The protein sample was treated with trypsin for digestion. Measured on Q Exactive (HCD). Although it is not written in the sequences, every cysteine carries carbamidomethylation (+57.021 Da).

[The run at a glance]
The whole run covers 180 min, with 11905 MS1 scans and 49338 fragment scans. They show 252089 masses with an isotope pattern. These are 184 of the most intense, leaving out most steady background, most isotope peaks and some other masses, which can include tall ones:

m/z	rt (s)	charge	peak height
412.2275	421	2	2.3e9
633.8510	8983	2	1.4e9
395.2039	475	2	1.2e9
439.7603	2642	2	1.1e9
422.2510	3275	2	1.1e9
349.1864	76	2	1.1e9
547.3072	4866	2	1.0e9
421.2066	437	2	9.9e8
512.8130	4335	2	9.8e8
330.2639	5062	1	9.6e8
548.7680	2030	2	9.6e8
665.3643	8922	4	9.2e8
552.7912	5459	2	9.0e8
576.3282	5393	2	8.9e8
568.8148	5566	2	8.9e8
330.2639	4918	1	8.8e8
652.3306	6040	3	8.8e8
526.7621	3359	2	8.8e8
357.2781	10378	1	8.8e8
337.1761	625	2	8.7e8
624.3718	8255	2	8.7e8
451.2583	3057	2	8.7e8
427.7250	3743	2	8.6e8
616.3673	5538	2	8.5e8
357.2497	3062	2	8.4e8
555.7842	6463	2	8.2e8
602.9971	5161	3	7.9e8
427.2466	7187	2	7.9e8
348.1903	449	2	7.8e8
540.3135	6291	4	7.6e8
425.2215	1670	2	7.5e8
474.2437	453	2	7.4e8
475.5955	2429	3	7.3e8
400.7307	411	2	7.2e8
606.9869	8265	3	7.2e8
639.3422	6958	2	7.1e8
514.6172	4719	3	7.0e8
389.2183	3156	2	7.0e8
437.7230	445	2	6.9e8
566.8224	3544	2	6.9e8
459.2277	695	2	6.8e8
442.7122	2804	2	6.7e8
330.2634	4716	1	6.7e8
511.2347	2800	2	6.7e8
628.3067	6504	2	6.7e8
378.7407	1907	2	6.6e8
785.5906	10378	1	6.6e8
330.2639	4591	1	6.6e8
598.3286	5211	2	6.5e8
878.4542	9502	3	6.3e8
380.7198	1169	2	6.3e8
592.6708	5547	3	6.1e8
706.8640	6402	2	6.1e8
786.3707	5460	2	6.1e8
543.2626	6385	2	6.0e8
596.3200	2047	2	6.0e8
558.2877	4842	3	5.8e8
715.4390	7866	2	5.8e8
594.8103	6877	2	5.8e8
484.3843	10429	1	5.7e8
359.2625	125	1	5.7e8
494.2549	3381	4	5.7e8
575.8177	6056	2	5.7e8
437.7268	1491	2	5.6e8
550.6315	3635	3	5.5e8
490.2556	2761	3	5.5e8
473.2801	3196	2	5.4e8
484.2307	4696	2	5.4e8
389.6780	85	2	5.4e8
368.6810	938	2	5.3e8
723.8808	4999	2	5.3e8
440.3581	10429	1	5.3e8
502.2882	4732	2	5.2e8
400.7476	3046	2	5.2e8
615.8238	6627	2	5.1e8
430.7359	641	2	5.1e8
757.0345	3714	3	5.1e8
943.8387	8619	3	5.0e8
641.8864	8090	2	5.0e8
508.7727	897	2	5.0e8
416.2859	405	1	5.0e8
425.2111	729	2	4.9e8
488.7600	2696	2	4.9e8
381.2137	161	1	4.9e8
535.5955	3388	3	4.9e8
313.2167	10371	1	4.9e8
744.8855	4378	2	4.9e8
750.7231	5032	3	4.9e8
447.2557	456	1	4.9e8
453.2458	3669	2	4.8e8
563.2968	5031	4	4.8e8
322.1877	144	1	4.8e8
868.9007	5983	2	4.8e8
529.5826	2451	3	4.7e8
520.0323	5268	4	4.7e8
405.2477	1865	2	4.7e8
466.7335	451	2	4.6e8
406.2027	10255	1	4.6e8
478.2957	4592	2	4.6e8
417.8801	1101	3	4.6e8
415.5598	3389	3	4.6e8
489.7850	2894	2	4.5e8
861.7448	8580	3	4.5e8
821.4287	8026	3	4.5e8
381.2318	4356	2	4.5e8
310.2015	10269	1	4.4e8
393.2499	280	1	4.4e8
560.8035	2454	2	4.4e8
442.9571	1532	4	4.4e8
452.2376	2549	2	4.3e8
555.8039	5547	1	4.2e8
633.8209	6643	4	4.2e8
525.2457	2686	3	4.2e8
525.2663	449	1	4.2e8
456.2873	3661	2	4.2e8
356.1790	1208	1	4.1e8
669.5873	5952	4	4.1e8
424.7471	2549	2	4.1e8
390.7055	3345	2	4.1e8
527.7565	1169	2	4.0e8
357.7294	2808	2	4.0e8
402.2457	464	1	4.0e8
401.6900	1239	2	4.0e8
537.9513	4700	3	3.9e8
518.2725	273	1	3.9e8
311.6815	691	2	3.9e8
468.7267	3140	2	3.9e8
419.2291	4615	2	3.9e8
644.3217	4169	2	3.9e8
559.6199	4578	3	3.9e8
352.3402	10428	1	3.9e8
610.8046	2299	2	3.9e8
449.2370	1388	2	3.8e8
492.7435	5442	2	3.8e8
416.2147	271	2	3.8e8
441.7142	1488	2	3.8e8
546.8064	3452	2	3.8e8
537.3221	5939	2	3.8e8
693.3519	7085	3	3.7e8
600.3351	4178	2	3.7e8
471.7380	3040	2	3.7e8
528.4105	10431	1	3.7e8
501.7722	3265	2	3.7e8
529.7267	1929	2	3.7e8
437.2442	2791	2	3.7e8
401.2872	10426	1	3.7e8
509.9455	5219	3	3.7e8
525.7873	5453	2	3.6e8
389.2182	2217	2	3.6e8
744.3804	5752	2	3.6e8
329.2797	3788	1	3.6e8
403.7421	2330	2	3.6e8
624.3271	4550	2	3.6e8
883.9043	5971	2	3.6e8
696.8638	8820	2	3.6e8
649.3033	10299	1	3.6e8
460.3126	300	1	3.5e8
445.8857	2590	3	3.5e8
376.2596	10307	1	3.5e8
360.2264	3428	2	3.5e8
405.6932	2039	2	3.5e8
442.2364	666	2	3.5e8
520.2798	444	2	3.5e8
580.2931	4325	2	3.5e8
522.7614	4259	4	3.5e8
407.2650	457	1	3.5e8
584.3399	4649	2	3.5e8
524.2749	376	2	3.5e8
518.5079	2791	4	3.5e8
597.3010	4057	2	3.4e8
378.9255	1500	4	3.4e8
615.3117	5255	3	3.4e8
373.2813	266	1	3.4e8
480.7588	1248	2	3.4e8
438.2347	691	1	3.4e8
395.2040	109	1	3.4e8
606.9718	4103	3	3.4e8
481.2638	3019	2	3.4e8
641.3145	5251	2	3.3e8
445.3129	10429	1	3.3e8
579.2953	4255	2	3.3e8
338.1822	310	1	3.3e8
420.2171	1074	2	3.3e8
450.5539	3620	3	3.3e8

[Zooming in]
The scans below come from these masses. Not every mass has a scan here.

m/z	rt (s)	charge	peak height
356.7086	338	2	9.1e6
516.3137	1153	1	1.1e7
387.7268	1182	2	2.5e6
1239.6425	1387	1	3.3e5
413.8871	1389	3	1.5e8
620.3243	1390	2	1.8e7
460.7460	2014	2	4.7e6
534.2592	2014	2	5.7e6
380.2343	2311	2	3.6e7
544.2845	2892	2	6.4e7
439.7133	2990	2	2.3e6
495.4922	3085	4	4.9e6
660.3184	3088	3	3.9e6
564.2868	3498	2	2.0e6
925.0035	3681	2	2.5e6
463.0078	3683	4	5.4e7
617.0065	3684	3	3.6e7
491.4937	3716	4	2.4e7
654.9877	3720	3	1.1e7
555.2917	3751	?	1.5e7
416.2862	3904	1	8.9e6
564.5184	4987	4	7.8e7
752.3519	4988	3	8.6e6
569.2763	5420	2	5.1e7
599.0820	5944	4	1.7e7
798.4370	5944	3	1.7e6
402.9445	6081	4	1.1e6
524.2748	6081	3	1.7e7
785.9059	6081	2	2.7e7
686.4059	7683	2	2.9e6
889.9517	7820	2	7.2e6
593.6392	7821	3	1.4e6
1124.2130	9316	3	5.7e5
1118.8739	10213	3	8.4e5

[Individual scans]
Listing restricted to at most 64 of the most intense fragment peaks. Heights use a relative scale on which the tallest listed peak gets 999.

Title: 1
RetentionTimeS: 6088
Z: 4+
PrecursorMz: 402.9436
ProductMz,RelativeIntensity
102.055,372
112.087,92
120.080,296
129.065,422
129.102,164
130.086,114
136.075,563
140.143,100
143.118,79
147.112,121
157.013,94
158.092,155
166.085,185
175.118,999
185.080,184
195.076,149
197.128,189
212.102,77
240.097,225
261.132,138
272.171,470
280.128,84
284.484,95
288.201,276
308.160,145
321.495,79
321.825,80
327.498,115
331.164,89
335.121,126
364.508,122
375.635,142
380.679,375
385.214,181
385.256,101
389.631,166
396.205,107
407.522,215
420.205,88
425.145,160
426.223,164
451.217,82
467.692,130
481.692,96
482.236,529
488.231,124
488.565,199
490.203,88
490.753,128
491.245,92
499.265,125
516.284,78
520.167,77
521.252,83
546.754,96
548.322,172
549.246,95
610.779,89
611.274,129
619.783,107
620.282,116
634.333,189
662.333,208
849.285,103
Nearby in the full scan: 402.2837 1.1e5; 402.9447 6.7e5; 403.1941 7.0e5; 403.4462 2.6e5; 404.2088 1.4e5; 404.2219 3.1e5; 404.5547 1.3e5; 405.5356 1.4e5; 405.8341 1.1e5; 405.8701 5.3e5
Fragment ions: 175.118 is y1 +R, 288.201 is y2 +L, 516.284 is y4 +NN, 619.783 is y10(2+), 158.092 is y1-NH3, 385.214 is y3-NH3, 499.265 is y4-NH3, 482.236 is y8-NH3(2+), 546.754 is y9-NH3(2+), 610.779 is y10-H2O(2+), 240.097 is b2-H2O, 849.285 is b7-H2O, 102.055 is a1, 112.087 is imm. R-NH3, 620.282 is y10(2+) iso1
Interpretation: EQIEEEALINNLR, carrying a calcium ion in place of two protons (+37.947 Da) at an undetermined site
Confidence: about even, 40%
Close rivals: none close

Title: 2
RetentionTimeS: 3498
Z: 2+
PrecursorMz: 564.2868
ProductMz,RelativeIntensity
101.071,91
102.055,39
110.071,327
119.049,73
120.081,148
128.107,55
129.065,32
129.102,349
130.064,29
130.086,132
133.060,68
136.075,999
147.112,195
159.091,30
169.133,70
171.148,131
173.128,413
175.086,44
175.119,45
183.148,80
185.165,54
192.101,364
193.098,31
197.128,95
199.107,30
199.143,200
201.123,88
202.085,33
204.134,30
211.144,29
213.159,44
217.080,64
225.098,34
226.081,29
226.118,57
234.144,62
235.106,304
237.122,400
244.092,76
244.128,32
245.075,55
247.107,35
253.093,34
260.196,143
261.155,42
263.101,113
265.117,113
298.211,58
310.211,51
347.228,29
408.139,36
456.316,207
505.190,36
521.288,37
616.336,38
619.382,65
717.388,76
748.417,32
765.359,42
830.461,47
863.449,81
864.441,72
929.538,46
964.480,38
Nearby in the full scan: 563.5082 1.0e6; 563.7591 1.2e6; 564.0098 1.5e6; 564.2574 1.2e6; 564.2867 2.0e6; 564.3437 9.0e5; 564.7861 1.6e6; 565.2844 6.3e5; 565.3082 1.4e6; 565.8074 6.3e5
Fragment ions: 147.112 is y1 +K, 260.196 is y2 +L, 456.316 is y4 +PV, 619.382 is y5 +Y, 748.417 is y6 +E, 863.449 is y7 +D, 265.117 is b2 +YT, 129.102 is y1-H2O, 130.086 is y1-NH3, 247.107 is b2-H2O, 237.122 is a2, 310.211 is int PVL, 408.139 is int DEY, 505.190 is int DEYP, 102.055 is imm. E, 136.075 is imm. Y
Interpretation: YTDEYPVLK
Confidence: almost certain, 99%
Close rivals: none close

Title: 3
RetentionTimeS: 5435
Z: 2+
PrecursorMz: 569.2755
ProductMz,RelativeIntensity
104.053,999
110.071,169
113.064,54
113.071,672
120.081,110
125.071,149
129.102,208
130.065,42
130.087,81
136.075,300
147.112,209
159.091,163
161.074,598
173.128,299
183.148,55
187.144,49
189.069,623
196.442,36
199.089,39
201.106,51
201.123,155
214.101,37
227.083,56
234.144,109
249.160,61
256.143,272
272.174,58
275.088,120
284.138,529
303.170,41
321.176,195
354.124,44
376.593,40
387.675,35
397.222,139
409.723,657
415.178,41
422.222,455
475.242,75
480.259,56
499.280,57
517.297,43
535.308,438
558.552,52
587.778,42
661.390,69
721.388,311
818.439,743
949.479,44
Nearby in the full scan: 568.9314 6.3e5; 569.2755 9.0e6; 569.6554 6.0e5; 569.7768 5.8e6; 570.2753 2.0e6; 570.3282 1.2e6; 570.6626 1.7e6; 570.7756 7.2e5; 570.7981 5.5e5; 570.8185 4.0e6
Fragment ions: 147.112 is y1 +K, 234.144 is y2 +S, 321.176 is y3 +S, 422.222 is y4 +T, 535.308 is y5 +I, 721.388 is y6 +W, 818.439 is y7 +P, 409.723 is y7(2+), 949.479 is y8 +M, 475.242 is y8(2+), 189.069 is b2 +GM, 129.102 is y1-H2O, 130.087 is y1-NH3, 517.297 is y5-H2O, 161.074 is a2, 256.143 is int PW-CO, 284.138 is int PW, 397.222 is int PWI, 415.178 is int MPW, 104.053 is imm. M, 159.091 is imm. W
Interpretation: GMMPWITSSK
Confidence: almost certain, 99%
Close rivals: none close

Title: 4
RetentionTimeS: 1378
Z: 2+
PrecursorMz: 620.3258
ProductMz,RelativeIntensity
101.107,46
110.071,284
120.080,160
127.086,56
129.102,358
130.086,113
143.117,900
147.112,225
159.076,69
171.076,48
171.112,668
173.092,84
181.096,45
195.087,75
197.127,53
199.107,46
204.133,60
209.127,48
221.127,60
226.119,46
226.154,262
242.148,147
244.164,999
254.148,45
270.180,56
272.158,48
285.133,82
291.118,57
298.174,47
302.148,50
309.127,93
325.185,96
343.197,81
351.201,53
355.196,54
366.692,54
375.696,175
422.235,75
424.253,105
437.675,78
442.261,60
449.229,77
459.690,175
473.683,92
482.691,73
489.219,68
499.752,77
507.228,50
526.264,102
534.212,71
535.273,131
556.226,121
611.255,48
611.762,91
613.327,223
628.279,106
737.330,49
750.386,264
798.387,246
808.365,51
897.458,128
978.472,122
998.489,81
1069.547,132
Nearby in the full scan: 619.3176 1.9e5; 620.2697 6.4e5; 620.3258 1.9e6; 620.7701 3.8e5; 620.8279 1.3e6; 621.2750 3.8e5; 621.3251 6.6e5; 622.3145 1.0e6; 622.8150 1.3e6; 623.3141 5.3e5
Fragment ions: 147.112 is y1 +K, 244.164 is y2 +P, 442.261 is y4 +PT, 613.327 is y6 +GN, 750.386 is y7 +H, 375.696 is y7(2+), 897.458 is y8 +F, 449.229 is y8(2+), 499.752 is y9(2+) +T, 1069.547 is y10 +A, 535.273 is y10(2+), 171.112 is b2 +AV, 242.148 is b3 +A, 343.197 is b4 +T, 798.387 is b8, 129.102 is y1-H2O, 130.086 is y1-NH3, 226.154 is y2-H2O, 424.253 is y4-H2O, 366.692 is y7-H2O(2+), 526.264 is y10-H2O(2+), 325.185 is b4-H2O, 978.472 is b10-H2O, 143.117 is a2, 173.092 is int AT, 181.096 is int PT-H2O, 195.087 is int HG, 199.107 is int PT, 254.148 is int VAT-H2O, 272.158 is int VAT, 285.133 is int FH, 309.127 is int HGN, 101.107 is imm. K, 110.071 is imm. H, 120.080 is imm. F
Interpretation: AVATFHGNPTPK
Confidence: almost certain, 99%
Close rivals: none close

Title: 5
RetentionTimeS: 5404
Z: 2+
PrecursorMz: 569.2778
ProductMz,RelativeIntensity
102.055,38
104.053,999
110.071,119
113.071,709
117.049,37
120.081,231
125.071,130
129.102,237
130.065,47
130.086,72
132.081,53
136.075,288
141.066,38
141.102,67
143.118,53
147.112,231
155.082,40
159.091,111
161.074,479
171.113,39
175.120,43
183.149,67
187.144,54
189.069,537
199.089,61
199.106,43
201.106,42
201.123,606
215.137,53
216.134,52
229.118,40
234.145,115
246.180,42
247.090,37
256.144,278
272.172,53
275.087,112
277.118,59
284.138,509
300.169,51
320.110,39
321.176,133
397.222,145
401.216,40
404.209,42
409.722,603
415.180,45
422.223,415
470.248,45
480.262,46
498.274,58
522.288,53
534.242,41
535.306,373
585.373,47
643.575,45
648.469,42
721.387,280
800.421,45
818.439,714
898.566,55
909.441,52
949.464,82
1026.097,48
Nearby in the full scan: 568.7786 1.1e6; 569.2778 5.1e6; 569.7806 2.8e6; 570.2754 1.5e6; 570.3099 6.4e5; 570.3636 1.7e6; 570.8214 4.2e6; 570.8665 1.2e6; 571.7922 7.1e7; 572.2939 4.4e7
The same precursor as scan 3. Shared peaks include that scan's y1, y2, y3, y4, y5, y6, y7 and y7(2+).
Fragment ions: 147.112 is y1 +K, 234.145 is y2 +S, 321.176 is y3 +S, 422.223 is y4 +T, 535.306 is y5 +I, 721.387 is y6 +W, 818.439 is y7 +P, 409.722 is y7(2+), 189.069 is b2 +GM, 320.110 is b3 +M, 129.102 is y1-H2O, 130.086 is y1-NH3, 216.134 is y2-H2O, 404.209 is y4-H2O, 800.421 is y7-H2O, 161.074 is a2, 187.144 is int IT-CO, 215.137 is int IT, 256.144 is int PW-CO, 284.138 is int PW, 300.169 is int WI, 397.222 is int PWI, 401.216 is int WIT, 415.180 is int MPW, 498.274 is int PWIT, 104.053 is imm. M, 159.091 is imm. W
Interpretation: GMMPWITSSK
Confidence: almost certain, 99%
Close rivals: none close

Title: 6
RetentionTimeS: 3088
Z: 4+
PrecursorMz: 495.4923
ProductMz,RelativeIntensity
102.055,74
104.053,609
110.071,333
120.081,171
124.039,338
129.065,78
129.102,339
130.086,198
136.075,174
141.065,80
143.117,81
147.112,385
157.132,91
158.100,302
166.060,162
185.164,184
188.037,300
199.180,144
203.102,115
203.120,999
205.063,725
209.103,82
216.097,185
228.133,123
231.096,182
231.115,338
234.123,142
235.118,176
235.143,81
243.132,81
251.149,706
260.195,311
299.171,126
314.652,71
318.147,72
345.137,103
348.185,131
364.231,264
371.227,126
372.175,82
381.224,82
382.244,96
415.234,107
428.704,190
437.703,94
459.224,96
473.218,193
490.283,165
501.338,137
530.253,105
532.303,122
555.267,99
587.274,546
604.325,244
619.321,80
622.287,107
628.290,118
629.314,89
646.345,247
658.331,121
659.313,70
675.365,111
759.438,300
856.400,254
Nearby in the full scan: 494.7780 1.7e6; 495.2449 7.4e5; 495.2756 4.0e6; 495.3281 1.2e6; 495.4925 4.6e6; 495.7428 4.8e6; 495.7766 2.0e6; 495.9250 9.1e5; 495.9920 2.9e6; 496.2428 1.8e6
Fragment ions: 147.112 is y1 +K, 260.195 is y2 +L, 490.283 is y4 +TE, 604.325 is y5 +N, 675.365 is y6 +A, 205.063 is b2 +GM[Oxidation], 318.147 is b3 +I, 437.703 is b8(2+), 473.218 is b9(2+) +A, 587.274 is b11(2+) +ID, 129.102 is y1-H2O, 130.086 is y1-NH3, 371.227 is y3-H2O, 658.331 is y6-NH3, 141.065 is b2-CH4SO, 345.137 is int NTE, 372.175 is int PHH, 628.290 is int PHHQGA, 102.055 is imm. E, 104.053 is imm. M, 110.071 is imm. H
Interpretation: GM[Oxidation]IPHHQGAIDMANTELK
Confidence: almost certain, 99%
Close rivals: none close
Likely also present: MVINALNSK, 2+, precursor 495.28. Ions: 231.115 is b2, 348.185 is y3, 532.303 is y5, 646.345 is y6, 759.438 is y7

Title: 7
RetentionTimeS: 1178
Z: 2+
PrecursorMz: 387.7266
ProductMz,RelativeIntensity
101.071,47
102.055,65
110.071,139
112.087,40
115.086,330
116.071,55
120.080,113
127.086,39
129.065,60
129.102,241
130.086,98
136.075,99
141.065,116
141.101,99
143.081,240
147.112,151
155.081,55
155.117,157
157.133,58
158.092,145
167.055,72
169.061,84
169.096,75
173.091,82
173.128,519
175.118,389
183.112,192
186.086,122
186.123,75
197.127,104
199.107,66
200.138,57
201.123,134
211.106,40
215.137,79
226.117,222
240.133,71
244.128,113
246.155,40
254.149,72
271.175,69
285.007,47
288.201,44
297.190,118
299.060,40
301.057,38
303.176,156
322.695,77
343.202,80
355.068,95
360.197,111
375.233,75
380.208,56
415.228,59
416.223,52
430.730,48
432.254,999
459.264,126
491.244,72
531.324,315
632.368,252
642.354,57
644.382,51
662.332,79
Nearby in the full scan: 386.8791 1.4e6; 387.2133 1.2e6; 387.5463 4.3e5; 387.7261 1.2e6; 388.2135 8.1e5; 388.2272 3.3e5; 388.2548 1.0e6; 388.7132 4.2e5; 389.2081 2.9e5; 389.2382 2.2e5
Fragment ions: 175.118 is y1 +R, 288.201 is y2 +I, 375.233 is y3 +S, 432.254 is y4 +G, 632.368 is y6 +SI, 143.081 is b2 +AA, 158.092 is y1-NH3, 271.175 is y2-NH3, 415.228 is y4-NH3, 115.086 is a2, 112.087 is imm. R-NH3
Interpretation: AASIGSIR
Confidence: more likely than not, 80%
Close rivals: none close

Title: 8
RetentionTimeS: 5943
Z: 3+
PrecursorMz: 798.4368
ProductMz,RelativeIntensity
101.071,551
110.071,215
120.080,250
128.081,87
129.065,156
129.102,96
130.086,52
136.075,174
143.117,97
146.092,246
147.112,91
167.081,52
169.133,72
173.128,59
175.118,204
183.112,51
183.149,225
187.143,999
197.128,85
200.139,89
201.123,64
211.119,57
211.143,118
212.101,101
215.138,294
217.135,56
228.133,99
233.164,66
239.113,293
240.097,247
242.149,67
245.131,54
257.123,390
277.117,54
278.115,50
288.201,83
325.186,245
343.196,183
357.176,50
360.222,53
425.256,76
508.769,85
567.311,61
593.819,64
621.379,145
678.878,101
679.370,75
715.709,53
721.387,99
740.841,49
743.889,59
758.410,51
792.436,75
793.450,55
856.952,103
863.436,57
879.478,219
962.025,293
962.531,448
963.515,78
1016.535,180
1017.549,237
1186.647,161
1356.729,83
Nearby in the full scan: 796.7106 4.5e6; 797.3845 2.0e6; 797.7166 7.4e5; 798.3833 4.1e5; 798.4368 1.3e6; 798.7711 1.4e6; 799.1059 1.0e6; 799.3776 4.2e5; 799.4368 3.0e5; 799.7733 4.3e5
Fragment ions: 175.118 is y1 +R, 288.201 is y2 +L, 425.256 is y3 +H, 621.379 is y5 +PV, 792.436 is y7 +GN, 879.478 is y8 +S, 1016.535 is y9 +H, 508.769 is y9(2+), 1186.647 is y11 +GL, 593.819 is y11(2+), 1356.729 is y13 +GI, 678.878 is y13(2+), 856.952 is y16(2+) +NLE, 962.025 is y18(2+) +PI, 215.138 is b2 +TI, 343.196 is b3 +Q, 1017.549 is y19-NH3(2+), 197.128 is b2-H2O, 325.186 is b3-H2O, 187.143 is a2, 183.149 is int PI-CO, 200.139 is int IN-CO, 211.143 is int PI, 212.101 is int NP, 228.133 is int IN, 242.149 is int IQ, 257.123 is int QQ, 357.176 is int NLE, 567.311 is int PINLE, 101.071 is imm. Q, 110.071 is imm. H, 962.531 is y18(2+) iso1
Interpretation: TIQQPINLEGIGLHSGNPVHLR
Confidence: almost certain, 99%
Close rivals: none close

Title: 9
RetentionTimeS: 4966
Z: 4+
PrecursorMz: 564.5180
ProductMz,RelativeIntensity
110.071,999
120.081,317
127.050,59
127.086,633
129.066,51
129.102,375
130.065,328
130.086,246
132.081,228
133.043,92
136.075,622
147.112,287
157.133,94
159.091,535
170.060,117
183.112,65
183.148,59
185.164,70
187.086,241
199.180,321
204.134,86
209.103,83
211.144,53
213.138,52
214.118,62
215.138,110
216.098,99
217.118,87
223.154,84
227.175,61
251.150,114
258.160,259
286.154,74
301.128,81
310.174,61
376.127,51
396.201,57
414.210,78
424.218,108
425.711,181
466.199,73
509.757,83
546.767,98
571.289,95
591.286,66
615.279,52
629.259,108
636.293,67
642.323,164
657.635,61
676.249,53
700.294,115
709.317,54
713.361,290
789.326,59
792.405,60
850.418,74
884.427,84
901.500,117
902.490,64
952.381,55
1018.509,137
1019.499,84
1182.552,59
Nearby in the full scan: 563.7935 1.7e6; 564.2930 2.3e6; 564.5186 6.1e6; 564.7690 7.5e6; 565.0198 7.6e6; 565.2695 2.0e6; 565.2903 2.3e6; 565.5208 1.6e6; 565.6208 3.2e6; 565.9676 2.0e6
Fragment ions: 147.112 is y1 +K, 310.174 is y2 +Y, 424.218 is y4 +GG, 571.289 is y5 +F, 642.323 is y6 +A, 713.361 is y7 +A, 850.418 is y8 +H, 425.711 is y8(2+), 1018.509 is y10 +PA, 509.757 is y10(2+), 591.286 is y11(2+) +Y, 286.154 is b2 +VW, 129.102 is y1-H2O, 130.086 is y1-NH3, 258.160 is a2, 209.103 is int AH, 216.098 is int TN, 223.154 is int HI-CO, 251.150 is int HI, 301.128 is int YH, 376.127 is int TNC, 414.210 is int YHI, 110.071 is imm. H, 120.081 is imm. F, 133.043 is imm. C(cam), 136.075 is imm. Y, 159.091 is imm. W
Interpretation: VWTNCYHIYPAHAAFGGYK
Confidence: about even, 60%
Close rivals: VWTNCYHLYPAHAAFGGYK [about even, 40%]
Mass alone cannot separate the I and L versions.

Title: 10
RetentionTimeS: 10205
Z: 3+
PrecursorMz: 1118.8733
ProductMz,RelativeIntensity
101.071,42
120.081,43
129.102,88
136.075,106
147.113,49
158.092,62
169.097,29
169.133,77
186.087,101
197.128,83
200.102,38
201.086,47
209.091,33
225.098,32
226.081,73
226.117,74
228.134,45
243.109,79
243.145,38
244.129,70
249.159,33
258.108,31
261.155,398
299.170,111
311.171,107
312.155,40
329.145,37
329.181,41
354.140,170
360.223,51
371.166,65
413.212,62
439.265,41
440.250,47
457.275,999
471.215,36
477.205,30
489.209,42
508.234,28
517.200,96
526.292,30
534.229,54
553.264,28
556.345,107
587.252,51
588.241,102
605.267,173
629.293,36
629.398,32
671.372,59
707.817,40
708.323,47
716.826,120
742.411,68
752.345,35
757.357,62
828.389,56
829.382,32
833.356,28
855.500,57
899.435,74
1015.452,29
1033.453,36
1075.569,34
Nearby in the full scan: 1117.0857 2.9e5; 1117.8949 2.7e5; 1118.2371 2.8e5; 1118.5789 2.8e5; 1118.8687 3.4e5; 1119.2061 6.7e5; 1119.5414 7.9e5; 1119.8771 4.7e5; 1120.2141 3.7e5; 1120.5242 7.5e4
Fragment ions: 147.113 is y1 +K, 261.155 is y2 +N, 360.223 is y3 +V, 457.275 is y4 +P, 556.345 is y5 +V, 671.372 is y6 +D, 742.411 is y7 +A, 855.500 is y8 +L, 1075.569 is y10 +GY, 243.109 is b2 +QN, 371.166 is b3 +Q, 534.229 is b4 +Y, 605.267 is b5 +A, 833.356 is b7 +PM, 129.102 is y1-H2O, 243.145 is y2-H2O, 244.129 is y2-NH3, 439.265 is y4-H2O, 440.250 is y4-NH3, 225.098 is b2-H2O, 226.081 is b2-NH3, 354.140 is b3-NH3, 517.200 is b4-NH3, 587.252 is b5-H2O, 588.241 is b5-NH3, 101.071 is a1, 169.097 is int AP, 169.133 is int VP-CO, 197.128 is int VP, 200.102 is int QA, 201.086 is int AE, 258.108 is int EQ, 311.171 is int PVN, 312.155 is int DVP, 329.145 is int AEQ, 477.205 is int NQYA, 629.293 is int PMSIAE, 136.075 is imm. Y
Interpretation: QNQYAPMSIAEQAAVIYASNEGYLADVPVNK
Confidence: highly likely, 90%
Close rivals: none close

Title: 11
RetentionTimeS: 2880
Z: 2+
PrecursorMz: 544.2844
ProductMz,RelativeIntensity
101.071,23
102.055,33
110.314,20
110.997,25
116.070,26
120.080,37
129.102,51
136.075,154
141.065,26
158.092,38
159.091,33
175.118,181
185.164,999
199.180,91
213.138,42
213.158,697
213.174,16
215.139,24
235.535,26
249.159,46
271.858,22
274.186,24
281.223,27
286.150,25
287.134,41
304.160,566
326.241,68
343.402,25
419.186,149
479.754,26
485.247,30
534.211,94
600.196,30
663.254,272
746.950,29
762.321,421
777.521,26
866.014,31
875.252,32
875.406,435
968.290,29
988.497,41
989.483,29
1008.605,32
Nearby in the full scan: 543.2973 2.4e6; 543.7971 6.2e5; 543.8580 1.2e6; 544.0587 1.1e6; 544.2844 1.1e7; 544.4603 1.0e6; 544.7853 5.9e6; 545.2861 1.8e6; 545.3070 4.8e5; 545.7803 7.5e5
Fragment ions: 175.118 is y1 +R, 304.160 is y2 +E, 419.186 is y3 +D, 534.211 is y4 +D, 663.254 is y5 +E, 762.321 is y6 +V, 875.406 is y7 +I, 988.497 is y8 +L, 213.158 is b2 +VL, 326.241 is b3 +I, 158.092 is y1-NH3, 286.150 is y2-H2O, 287.134 is y2-NH3, 185.164 is a2, 102.055 is imm. E
Interpretation: VLIVEDDER
Confidence: almost certain, 99%
Close rivals: none close

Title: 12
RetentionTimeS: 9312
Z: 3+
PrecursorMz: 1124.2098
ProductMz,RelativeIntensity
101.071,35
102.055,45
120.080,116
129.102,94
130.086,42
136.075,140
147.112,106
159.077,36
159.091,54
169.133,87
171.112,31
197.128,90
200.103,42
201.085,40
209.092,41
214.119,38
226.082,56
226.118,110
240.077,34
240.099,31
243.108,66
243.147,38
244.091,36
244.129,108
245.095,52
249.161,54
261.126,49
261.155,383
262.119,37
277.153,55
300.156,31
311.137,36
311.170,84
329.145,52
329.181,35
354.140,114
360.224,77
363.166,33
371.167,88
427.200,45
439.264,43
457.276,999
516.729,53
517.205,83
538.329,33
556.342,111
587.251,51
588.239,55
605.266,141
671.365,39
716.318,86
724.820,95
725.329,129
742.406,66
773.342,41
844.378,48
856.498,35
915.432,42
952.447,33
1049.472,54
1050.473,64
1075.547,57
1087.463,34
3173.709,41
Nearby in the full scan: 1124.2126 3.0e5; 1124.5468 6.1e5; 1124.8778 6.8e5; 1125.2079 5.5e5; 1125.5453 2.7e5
Compared with scan 10, the neutral mass is about 16.01 Da heavier. Shared peaks include that scan's b5, y1, y2, y3, y4, y5, y6 and y7.
Fragment ions: 147.112 is y1 +K, 261.155 is y2 +N, 360.224 is y3 +V, 457.276 is y4 +P, 556.342 is y5 +V, 671.365 is y6 +D, 742.406 is y7 +A, 243.108 is b2 +QN, 371.167 is b3 +Q, 605.266 is b5 +YA, 1049.472 is b9, 129.102 is y1-H2O, 130.086 is y1-NH3, 244.129 is y2-NH3, 439.264 is y4-H2O, 226.082 is b2-NH3, 354.140 is b3-NH3, 517.205 is b4-NH3, 587.251 is b5-H2O, 588.239 is b5-NH3, 101.071 is a1, 159.077 is int AS, 169.133 is int VP-CO, 171.112 is int AV, 197.128 is int VP, 200.103 is int QA, 201.085 is int AE, 214.119 is int VN, 244.091 is int NE, 245.095 is int PM[Oxidation], 249.161 is int IY-CO, 277.153 is int IY, 300.156 is int LAD, 311.137 is int AEQ-H2O, 311.170 is int PVN, 329.145 is int AEQ, 363.166 is int QYA, 102.055 is imm. E, 136.075 is imm. Y, 1050.473 is b9 iso1
Interpretation: QNQYAPM[Oxidation]SIAEQAAVIYASNEGYLADVPVNK
Confidence: highly likely, 90%
Close rivals: none close

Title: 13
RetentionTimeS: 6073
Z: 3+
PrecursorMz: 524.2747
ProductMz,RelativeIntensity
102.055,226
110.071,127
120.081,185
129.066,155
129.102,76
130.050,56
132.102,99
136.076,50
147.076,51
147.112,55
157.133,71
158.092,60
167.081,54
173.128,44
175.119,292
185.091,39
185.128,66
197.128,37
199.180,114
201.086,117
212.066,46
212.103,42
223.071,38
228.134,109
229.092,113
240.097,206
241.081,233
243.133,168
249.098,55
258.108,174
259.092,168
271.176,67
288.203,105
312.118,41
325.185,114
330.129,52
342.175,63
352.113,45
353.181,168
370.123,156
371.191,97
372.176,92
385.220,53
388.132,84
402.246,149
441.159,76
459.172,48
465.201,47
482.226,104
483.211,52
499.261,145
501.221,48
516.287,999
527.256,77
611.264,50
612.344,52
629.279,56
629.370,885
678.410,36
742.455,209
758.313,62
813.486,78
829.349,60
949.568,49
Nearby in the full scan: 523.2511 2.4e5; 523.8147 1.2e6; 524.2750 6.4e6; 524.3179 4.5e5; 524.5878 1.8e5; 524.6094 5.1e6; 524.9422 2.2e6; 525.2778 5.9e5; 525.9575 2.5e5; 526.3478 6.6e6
Fragment ions: 175.119 is y1 +R, 288.203 is y2 +L, 402.246 is y3 +N, 516.287 is y4 +N, 629.370 is y5 +I, 742.455 is y6 +L, 813.486 is y7 +A, 258.108 is b2 +EQ, 371.191 is b3 +I, 629.279 is b5 +EE, 758.313 is b6 +E, 829.349 is b7 +A, 158.092 is y1-NH3, 271.176 is y2-NH3, 385.220 is y3-NH3, 499.261 is y4-NH3, 612.344 is y5-NH3, 240.097 is b2-H2O, 241.081 is b2-NH3, 353.181 is b3-H2O, 482.226 is b4-H2O, 483.211 is b4-NH3, 611.264 is b5-H2O, 102.055 is a1, 157.133 is int AL-CO, 185.128 is int AL, 201.086 is int EA, 228.134 is int IN, 229.092 is int NN, 243.133 is int IE, 259.092 is int EE, 312.118 is int EEA-H2O, 330.129 is int EEA, 342.175 is int INN, 370.123 is int EEE-H2O, 372.176 is int IEE, 388.132 is int EEE, 459.172 is int EEEA, 501.221 is int IEEE
Interpretation: EQIEEEALINNLR
Confidence: almost certain, 99%
Close rivals: none close

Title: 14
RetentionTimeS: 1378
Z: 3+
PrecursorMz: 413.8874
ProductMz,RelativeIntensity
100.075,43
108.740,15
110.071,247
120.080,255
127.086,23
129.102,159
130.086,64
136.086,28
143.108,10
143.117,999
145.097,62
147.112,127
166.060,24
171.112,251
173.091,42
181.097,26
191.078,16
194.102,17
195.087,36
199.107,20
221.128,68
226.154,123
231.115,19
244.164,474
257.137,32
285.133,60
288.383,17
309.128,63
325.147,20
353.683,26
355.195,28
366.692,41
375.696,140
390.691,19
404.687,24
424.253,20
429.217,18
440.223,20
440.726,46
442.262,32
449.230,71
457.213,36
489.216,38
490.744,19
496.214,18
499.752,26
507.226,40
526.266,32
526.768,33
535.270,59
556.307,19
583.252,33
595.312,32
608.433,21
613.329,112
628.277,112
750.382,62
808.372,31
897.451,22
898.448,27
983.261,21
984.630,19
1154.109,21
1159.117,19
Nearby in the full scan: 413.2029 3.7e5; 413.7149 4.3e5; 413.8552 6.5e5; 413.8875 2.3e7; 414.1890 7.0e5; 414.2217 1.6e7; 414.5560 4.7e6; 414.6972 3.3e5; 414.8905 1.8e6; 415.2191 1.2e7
Same neutral mass as scan 4, at another charge and at about the same time. Recurring here: that scan's y4, y6, y7, y7(2+), y8, y8(2+), y9(2+) and y10(2+).
Fragment ions: 147.112 is y1 +K, 244.164 is y2 +P, 442.262 is y4 +PT, 556.307 is y5 +N, 613.329 is y6 +G, 750.382 is y7 +H, 375.696 is y7(2+), 897.451 is y8 +F, 449.230 is y8(2+), 499.752 is y9(2+) +T, 535.270 is y10(2+) +A, 171.112 is b2 +AV, 129.102 is y1-H2O, 130.086 is y1-NH3, 226.154 is y2-H2O, 424.253 is y4-H2O, 595.312 is y6-H2O, 366.692 is y7-H2O(2+), 440.223 is y8-H2O(2+), 490.744 is y9-H2O(2+), 526.266 is y10-H2O(2+), 390.691 is b8-H2O(2+), 143.117 is a2, 145.097 is int AT-CO, 173.091 is int AT, 181.097 is int PT-H2O, 195.087 is int HG, 199.107 is int PT, 257.137 is int FH-CO, 285.133 is int FH, 309.128 is int HGN, 110.071 is imm. H, 120.080 is imm. F, 526.768 is y10-H2O(2+) iso1
Interpretation: AVATFHGNPTPK
Confidence: almost certain, 99%
Close rivals: none close

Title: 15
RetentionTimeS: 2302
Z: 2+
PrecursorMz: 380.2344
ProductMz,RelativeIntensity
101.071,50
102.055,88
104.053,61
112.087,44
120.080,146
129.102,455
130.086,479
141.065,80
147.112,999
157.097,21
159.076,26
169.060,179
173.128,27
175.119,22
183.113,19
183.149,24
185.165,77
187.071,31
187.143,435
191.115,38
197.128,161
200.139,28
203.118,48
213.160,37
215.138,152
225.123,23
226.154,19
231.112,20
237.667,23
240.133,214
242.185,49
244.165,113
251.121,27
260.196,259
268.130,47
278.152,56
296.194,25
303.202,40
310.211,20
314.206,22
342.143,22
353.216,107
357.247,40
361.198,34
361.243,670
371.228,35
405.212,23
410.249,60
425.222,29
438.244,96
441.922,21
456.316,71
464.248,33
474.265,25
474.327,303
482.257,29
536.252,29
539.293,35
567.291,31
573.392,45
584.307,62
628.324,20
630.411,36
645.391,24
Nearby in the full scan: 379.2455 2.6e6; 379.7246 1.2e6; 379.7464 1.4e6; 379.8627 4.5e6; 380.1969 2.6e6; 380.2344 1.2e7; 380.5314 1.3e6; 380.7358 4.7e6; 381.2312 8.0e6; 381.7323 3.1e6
Fragment ions: 147.112 is y1 +K, 260.196 is y2 +I, 361.243 is y3 +T, 474.327 is y4 +I, 237.667 is y4(2+), 573.392 is y5 +V, 630.411 is y6 +G, 187.071 is b2 +EG, 129.102 is y1-H2O, 130.086 is y1-NH3, 242.185 is y2-H2O, 456.316 is y4-H2O, 169.060 is b2-H2O, 268.130 is b3-H2O, 482.257 is b5-H2O, 102.055 is a1, 159.076 is a2, 371.228 is p-H2O(2+), 157.097 is int GV, 185.165 is int VI-CO, 187.143 is int IT-CO, 197.128 is int IT-H2O, 213.160 is int VI, 215.138 is int IT, 296.194 is int VIT-H2O, 314.206 is int VIT
Interpretation: EGVITIK
Confidence: highly likely, 95%
Close rivals: none close

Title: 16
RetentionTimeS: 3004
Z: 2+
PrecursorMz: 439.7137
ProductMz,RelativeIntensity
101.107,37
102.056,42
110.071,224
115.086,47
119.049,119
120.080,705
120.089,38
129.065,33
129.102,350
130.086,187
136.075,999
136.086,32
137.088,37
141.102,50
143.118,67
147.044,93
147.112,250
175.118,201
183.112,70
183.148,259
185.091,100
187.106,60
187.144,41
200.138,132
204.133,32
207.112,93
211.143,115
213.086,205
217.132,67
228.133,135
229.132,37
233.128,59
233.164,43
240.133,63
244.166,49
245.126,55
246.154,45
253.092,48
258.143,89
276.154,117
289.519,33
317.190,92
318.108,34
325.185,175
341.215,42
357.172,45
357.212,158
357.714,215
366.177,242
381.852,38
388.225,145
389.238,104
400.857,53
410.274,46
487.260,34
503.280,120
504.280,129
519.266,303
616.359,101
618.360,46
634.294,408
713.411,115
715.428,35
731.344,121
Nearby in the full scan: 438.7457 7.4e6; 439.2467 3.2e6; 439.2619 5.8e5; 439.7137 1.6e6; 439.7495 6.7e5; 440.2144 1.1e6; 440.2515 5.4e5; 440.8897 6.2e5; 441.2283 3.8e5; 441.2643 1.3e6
Fragment ions: 175.118 is y1 +R, 246.154 is y2 +A, 317.190 is y3 +A, 388.225 is y4 +A, 519.266 is y5 +M, 634.294 is y6 +D, 731.344 is y7 +P, 366.177 is y7(2+), 245.126 is b2 +FP, 357.172 is y7-H2O(2+), 217.132 is a2, 318.108 is int DMA, 120.080 is imm. F
Interpretation: FPDMAAAR
Confidence: almost certain, 99%
Close rivals: none close

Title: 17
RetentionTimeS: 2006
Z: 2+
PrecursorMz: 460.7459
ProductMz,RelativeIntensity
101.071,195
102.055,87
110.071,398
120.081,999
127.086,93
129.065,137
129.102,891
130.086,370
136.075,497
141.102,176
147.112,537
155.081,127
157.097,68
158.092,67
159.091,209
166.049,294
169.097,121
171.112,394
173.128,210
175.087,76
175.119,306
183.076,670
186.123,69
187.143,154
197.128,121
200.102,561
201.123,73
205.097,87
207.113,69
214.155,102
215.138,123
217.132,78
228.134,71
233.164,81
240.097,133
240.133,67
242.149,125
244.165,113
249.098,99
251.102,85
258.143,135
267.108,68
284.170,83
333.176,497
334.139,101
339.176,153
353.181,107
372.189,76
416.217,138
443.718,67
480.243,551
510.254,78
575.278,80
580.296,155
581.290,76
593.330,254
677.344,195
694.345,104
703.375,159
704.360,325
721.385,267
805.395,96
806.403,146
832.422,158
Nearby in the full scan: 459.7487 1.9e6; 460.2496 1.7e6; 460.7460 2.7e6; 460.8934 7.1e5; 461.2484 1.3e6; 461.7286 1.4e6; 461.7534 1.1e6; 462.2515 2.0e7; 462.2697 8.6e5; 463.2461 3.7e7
Fragment ions: 147.112 is y1 +K, 333.176 is y3 +GE, 480.243 is y4 +F, 593.330 is y5 +L, 721.385 is y6 +Q, 200.102 is b2 +AQ, 129.102 is y1-H2O, 130.086 is y1-NH3, 258.143 is y2-H2O, 703.375 is y6-H2O, 704.360 is y6-NH3, 832.422 is y7-NH3, 416.217 is y7-H2O(2+), 183.076 is b2-NH3, 205.097 is int FG, 214.155 is int QL-CO, 242.149 is int QL, 334.139 is int FGE, 101.071 is imm. Q, 102.055 is imm. E, 120.081 is imm. F
Interpretation: AQQLFGEK
Confidence: highly likely, 95%
Close rivals: none close

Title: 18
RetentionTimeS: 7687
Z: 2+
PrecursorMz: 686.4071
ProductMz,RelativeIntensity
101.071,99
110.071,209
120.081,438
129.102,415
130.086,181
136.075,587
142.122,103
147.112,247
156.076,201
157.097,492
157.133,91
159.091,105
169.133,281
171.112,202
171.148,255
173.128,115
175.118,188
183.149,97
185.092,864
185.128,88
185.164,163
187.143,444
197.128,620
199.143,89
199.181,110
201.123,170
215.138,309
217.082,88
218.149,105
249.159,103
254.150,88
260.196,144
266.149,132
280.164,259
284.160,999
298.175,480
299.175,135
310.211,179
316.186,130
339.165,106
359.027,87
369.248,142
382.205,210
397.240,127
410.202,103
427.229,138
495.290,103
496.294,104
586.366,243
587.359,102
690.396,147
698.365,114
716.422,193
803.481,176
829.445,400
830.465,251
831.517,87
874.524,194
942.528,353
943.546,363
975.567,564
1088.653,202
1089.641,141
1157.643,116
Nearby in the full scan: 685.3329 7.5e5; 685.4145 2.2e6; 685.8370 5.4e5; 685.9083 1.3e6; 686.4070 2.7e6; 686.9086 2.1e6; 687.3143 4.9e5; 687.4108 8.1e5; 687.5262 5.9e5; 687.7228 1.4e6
Fragment ions: 147.112 is y1 +K, 260.196 is y2 +L, 690.396 is y6, 803.481 is y7 +L, 874.524 is y8 +A, 975.567 is y9 +T, 1088.653 is y10 +I, 185.092 is b2 +SP, 284.160 is b3 +V, 397.240 is b4 +I, 129.102 is y1-H2O, 130.086 is y1-NH3, 266.149 is b3-H2O, 157.097 is a2, 369.248 is a4, 310.211 is int PVI
Interpretation: SPVITALTSEILK
Confidence: almost certain, 99%
Close rivals: none close

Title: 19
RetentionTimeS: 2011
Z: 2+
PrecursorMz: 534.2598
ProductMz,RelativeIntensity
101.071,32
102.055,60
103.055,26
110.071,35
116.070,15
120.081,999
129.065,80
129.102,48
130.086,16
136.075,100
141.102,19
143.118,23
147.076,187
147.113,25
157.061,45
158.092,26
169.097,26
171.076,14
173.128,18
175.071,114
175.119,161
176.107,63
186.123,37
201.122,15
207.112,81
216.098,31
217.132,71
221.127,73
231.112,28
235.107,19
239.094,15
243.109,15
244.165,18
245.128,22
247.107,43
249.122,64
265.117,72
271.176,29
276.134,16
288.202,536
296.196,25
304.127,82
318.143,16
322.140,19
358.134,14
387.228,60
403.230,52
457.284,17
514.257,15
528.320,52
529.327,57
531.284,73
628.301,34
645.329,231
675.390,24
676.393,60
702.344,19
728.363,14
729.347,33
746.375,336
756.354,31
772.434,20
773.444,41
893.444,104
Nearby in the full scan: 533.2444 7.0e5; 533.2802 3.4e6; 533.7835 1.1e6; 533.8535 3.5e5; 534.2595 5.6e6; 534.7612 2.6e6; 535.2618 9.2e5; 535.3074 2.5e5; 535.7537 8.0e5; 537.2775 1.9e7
Fragment ions: 175.119 is y1 +R, 288.202 is y2 +L, 403.230 is y3 +D, 531.284 is y4 +Q, 645.329 is y5 +N, 746.375 is y6 +T, 893.444 is y7 +F, 175.071 is b2 +SS, 322.140 is b3 +F, 158.092 is y1-NH3, 271.176 is y2-NH3, 514.257 is y4-NH3, 628.301 is y5-NH3, 728.363 is y6-H2O, 729.347 is y6-NH3, 157.061 is b2-H2O, 304.127 is b3-H2O, 147.076 is a2, 207.112 is int SF-CO, 216.098 is int TN, 221.127 is int FT-CO, 231.112 is int FT-H2O, 235.107 is int SF, 243.109 is int NQ, 249.122 is int FT, 358.134 is int NQD, 101.071 is imm. Q, 120.081 is imm. F
Interpretation: SSFTNQDLR
Confidence: almost certain, 99%
Close rivals: none close

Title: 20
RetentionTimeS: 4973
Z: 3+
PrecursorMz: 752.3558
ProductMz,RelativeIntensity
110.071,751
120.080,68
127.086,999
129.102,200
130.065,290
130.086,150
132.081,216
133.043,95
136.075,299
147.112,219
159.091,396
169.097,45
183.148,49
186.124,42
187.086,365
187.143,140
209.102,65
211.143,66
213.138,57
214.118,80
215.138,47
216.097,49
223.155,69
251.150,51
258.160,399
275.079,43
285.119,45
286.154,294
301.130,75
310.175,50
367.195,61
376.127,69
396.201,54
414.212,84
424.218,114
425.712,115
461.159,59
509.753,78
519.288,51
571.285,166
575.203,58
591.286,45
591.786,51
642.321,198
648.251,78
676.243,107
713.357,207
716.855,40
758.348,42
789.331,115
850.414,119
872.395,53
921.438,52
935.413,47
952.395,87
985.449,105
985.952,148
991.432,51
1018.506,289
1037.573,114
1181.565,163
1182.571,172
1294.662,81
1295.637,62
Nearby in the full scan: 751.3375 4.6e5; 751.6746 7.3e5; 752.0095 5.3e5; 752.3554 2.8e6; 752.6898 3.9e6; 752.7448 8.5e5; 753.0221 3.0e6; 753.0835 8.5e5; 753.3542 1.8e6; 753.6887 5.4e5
Fragment ions: 147.112 is y1 +K, 310.175 is y2 +Y, 367.195 is y3 +G, 424.218 is y4 +G, 571.285 is y5 +F, 642.321 is y6 +A, 713.357 is y7 +A, 850.414 is y8 +H, 425.712 is y8(2+), 1018.506 is y10 +PA, 509.753 is y10(2+), 1181.565 is y11 +Y, 591.286 is y11(2+), 1294.662 is y12 +I, 985.449 is y17(2+), 286.154 is b2 +VW, 129.102 is y1-H2O, 130.086 is y1-NH3, 258.160 is a2, 169.097 is int PA, 209.102 is int AH, 216.097 is int TN, 223.155 is int HI-CO, 251.150 is int HI, 275.079 is int NC, 301.130 is int YH, 376.127 is int TNC, 414.212 is int YHI, 461.159 is int CYH, 575.203 is int NCYH, 110.071 is imm. H, 120.080 is imm. F, 133.043 is imm. C(cam), 136.075 is imm. Y, 159.091 is imm. W, 591.786 is y11(2+) iso1, 985.952 is y17(2+) iso1, 1182.571 is y11 iso1
Interpretation: VWTNCYHIYPAHAAFGGYK
Confidence: about even, 60%
Close rivals: VWTNCYHLYPAHAAFGGYK [about even, 40%]
Mass alone cannot separate the I and L versions.

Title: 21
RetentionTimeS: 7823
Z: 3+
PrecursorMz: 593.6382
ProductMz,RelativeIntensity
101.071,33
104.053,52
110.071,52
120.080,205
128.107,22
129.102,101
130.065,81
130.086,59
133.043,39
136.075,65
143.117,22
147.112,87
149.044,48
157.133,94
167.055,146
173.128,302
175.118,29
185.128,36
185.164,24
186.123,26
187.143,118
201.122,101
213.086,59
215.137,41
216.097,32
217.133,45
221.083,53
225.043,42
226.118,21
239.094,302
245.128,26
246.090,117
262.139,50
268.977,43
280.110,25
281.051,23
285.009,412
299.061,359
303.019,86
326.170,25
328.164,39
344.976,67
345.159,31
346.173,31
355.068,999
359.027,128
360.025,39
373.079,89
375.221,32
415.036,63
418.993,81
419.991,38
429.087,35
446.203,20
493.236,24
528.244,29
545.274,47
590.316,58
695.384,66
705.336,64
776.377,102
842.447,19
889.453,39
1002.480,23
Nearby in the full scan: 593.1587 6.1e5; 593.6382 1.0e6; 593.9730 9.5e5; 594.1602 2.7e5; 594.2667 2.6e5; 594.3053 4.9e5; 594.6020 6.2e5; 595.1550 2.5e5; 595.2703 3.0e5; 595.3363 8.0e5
Fragment ions: 147.112 is y1 +K, 262.139 is y2 +D, 375.221 is y3 +L, 590.316 is y5 +SQ, 705.336 is y6 +D, 776.377 is y7 +A, 889.453 is y8 +L, 201.122 is b2 +SI, 446.203 is b4 +MN, 545.274 is b5 +V, 129.102 is y1-H2O, 130.086 is y1-NH3, 528.244 is b5-NH3, 173.128 is a2, 328.164 is int PFT-H2O, 345.159 is int MNV, 346.173 is int PFT, 101.071 is imm. Q, 104.053 is imm. M, 120.080 is imm. F
Interpretation: SIMNVPFTLADSQLDK
Confidence: almost certain, 99%
Close rivals: none close

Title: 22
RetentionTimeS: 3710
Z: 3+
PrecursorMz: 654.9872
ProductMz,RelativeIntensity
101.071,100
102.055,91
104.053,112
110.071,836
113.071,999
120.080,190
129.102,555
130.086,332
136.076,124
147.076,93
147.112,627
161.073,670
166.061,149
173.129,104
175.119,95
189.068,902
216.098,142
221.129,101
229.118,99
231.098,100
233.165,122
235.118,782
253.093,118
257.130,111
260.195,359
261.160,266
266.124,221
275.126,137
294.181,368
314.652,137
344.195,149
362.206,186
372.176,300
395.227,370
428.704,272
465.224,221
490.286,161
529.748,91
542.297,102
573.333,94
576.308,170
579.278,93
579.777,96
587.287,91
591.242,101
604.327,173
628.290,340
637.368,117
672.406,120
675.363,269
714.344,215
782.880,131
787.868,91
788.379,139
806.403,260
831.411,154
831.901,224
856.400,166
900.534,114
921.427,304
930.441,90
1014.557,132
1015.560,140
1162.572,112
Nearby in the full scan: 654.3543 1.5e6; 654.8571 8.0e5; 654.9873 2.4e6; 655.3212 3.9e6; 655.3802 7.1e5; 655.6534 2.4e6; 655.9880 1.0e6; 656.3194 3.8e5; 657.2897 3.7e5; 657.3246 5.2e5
Compared with scan 6, this peptide measures about 16.00 Da lighter. The peaks in common include scan 6's y1, y2, y4, y5 and y6. Shifted by that mass, divided by the ion's charge: scan 6's b2 to 189.068, b9(2+) to 465.224, b11(2+) to 579.278.
Fragment ions: 147.112 is y1 +K, 260.195 is y2 +L, 490.286 is y4 +TE, 604.327 is y5 +N, 675.363 is y6 +A, 806.403 is y7 +M, 921.427 is y8 +D, 1162.572 is y11 +GAI, 714.344 is y13(2+) +HQ, 782.880 is y14(2+) +H, 831.411 is y15(2+) +P, 189.068 is b2 +GM, 465.224 is b9(2+), 579.278 is b11(2+) +ID, 787.868 is b15(2+), 129.102 is y1-H2O, 130.086 is y1-NH3, 161.073 is a2, 216.098 is int NT, 229.118 is int ID, 231.098 is int TE, 235.118 is int PH, 266.124 is int HQ, 275.126 is int HH, 372.176 is int PHH, 628.290 is int PHHQGA, 101.071 is imm. Q, 102.055 is imm. E, 104.053 is imm. M, 110.071 is imm. H, 579.777 is b11(2+) iso1
Interpretation: GMIPHHQGAIDMANTELK
Confidence: almost certain, 99%
Close rivals: none close

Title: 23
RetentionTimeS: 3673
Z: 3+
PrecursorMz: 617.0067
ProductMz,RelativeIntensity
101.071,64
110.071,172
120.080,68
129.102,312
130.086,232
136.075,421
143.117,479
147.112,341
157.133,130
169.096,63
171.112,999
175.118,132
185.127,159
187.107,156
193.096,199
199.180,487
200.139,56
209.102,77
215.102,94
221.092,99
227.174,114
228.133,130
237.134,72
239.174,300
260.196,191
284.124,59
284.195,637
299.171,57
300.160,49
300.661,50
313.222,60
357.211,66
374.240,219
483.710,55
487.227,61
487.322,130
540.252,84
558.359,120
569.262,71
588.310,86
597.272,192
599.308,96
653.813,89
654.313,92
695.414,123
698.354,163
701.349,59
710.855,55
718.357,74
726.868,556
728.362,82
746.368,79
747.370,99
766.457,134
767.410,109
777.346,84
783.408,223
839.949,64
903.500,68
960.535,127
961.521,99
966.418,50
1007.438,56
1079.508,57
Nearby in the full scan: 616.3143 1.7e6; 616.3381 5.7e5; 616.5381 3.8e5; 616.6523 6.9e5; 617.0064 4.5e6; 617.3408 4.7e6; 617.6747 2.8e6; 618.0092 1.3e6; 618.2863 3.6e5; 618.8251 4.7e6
Fragment ions: 147.112 is y1 +K, 260.196 is y2 +L, 374.240 is y3 +N, 487.322 is y4 +L, 558.359 is y5 +A, 695.414 is y6 +H, 766.457 is y7 +A, 960.535 is y9 +GH, 588.310 is y11(2+) +SQ, 698.354 is y13(2+) +YG, 726.868 is y14(2+) +G, 783.408 is y15(2+) +I, 839.949 is y16(2+) +I, 171.112 is b2 +VA, 284.195 is b3 +I, 129.102 is y1-H2O, 130.086 is y1-NH3, 357.211 is y3-NH3, 718.357 is y14-NH3(2+), 143.117 is a2, 157.133 is int AI-CO, 185.127 is int AI, 193.096 is int GY-CO, 199.180 is int II-CO, 200.139 is int LN-CO, 209.102 is int HA, 221.092 is int GY, 227.174 is int II, 228.133 is int LN, 299.171 is int ALN, 101.071 is imm. Q, 110.071 is imm. H, 136.075 is imm. Y
Interpretation: VAIIGYGSQGHAHALNLK
Confidence: almost certain, 99%
Close rivals: none close

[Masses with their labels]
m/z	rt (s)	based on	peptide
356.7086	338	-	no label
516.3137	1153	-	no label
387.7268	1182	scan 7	AASIGSIR (uncertain)
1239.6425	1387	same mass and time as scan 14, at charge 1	AVATFHGNPTPK
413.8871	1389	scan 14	AVATFHGNPTPK
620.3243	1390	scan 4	AVATFHGNPTPK
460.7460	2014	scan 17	AQQLFGEK
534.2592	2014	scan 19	SSFTNQDLR
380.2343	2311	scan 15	EGVITIK
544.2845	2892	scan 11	VLIVEDDER
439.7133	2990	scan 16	FPDMAAAR
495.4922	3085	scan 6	GM[Oxidation]IPHHQGAIDMANTELK
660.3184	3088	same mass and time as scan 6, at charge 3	GM[Oxidation]IPHHQGAIDMANTELK
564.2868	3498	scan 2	YTDEYPVLK
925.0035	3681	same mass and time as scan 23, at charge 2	VAIIGYGSQGHAHALNLK
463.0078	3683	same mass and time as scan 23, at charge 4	VAIIGYGSQGHAHALNLK
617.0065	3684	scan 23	VAIIGYGSQGHAHALNLK
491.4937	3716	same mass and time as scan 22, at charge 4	GMIPHHQGAIDMANTELK
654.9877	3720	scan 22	GMIPHHQGAIDMANTELK
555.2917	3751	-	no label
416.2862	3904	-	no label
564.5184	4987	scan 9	VWTNCYHIYPAHAAFGGYK (I or L uncertain)
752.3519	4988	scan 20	VWTNCYHIYPAHAAFGGYK (I or L uncertain)
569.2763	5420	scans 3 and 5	GMMPWITSSK
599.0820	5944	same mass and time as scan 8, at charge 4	TIQQPINLEGIGLHSGNPVHLR
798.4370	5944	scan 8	TIQQPINLEGIGLHSGNPVHLR
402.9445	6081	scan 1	EQIEEEALINNLR with a calcium ion in place of two protons (+37.947 Da); the site is not settled (only a guess)
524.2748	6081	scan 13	EQIEEEALINNLR
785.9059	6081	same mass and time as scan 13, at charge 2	EQIEEEALINNLR
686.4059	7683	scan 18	SPVITALTSEILK
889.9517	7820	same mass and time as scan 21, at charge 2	SIMNVPFTLADSQLDK
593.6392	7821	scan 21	SIMNVPFTLADSQLDK
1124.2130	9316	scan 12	QNQYAPM[Oxidation]SIAEQAAVIYASNEGYLADVPVNK
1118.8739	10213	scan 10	QNQYAPMSIAEQAAVIYASNEGYLADVPVNK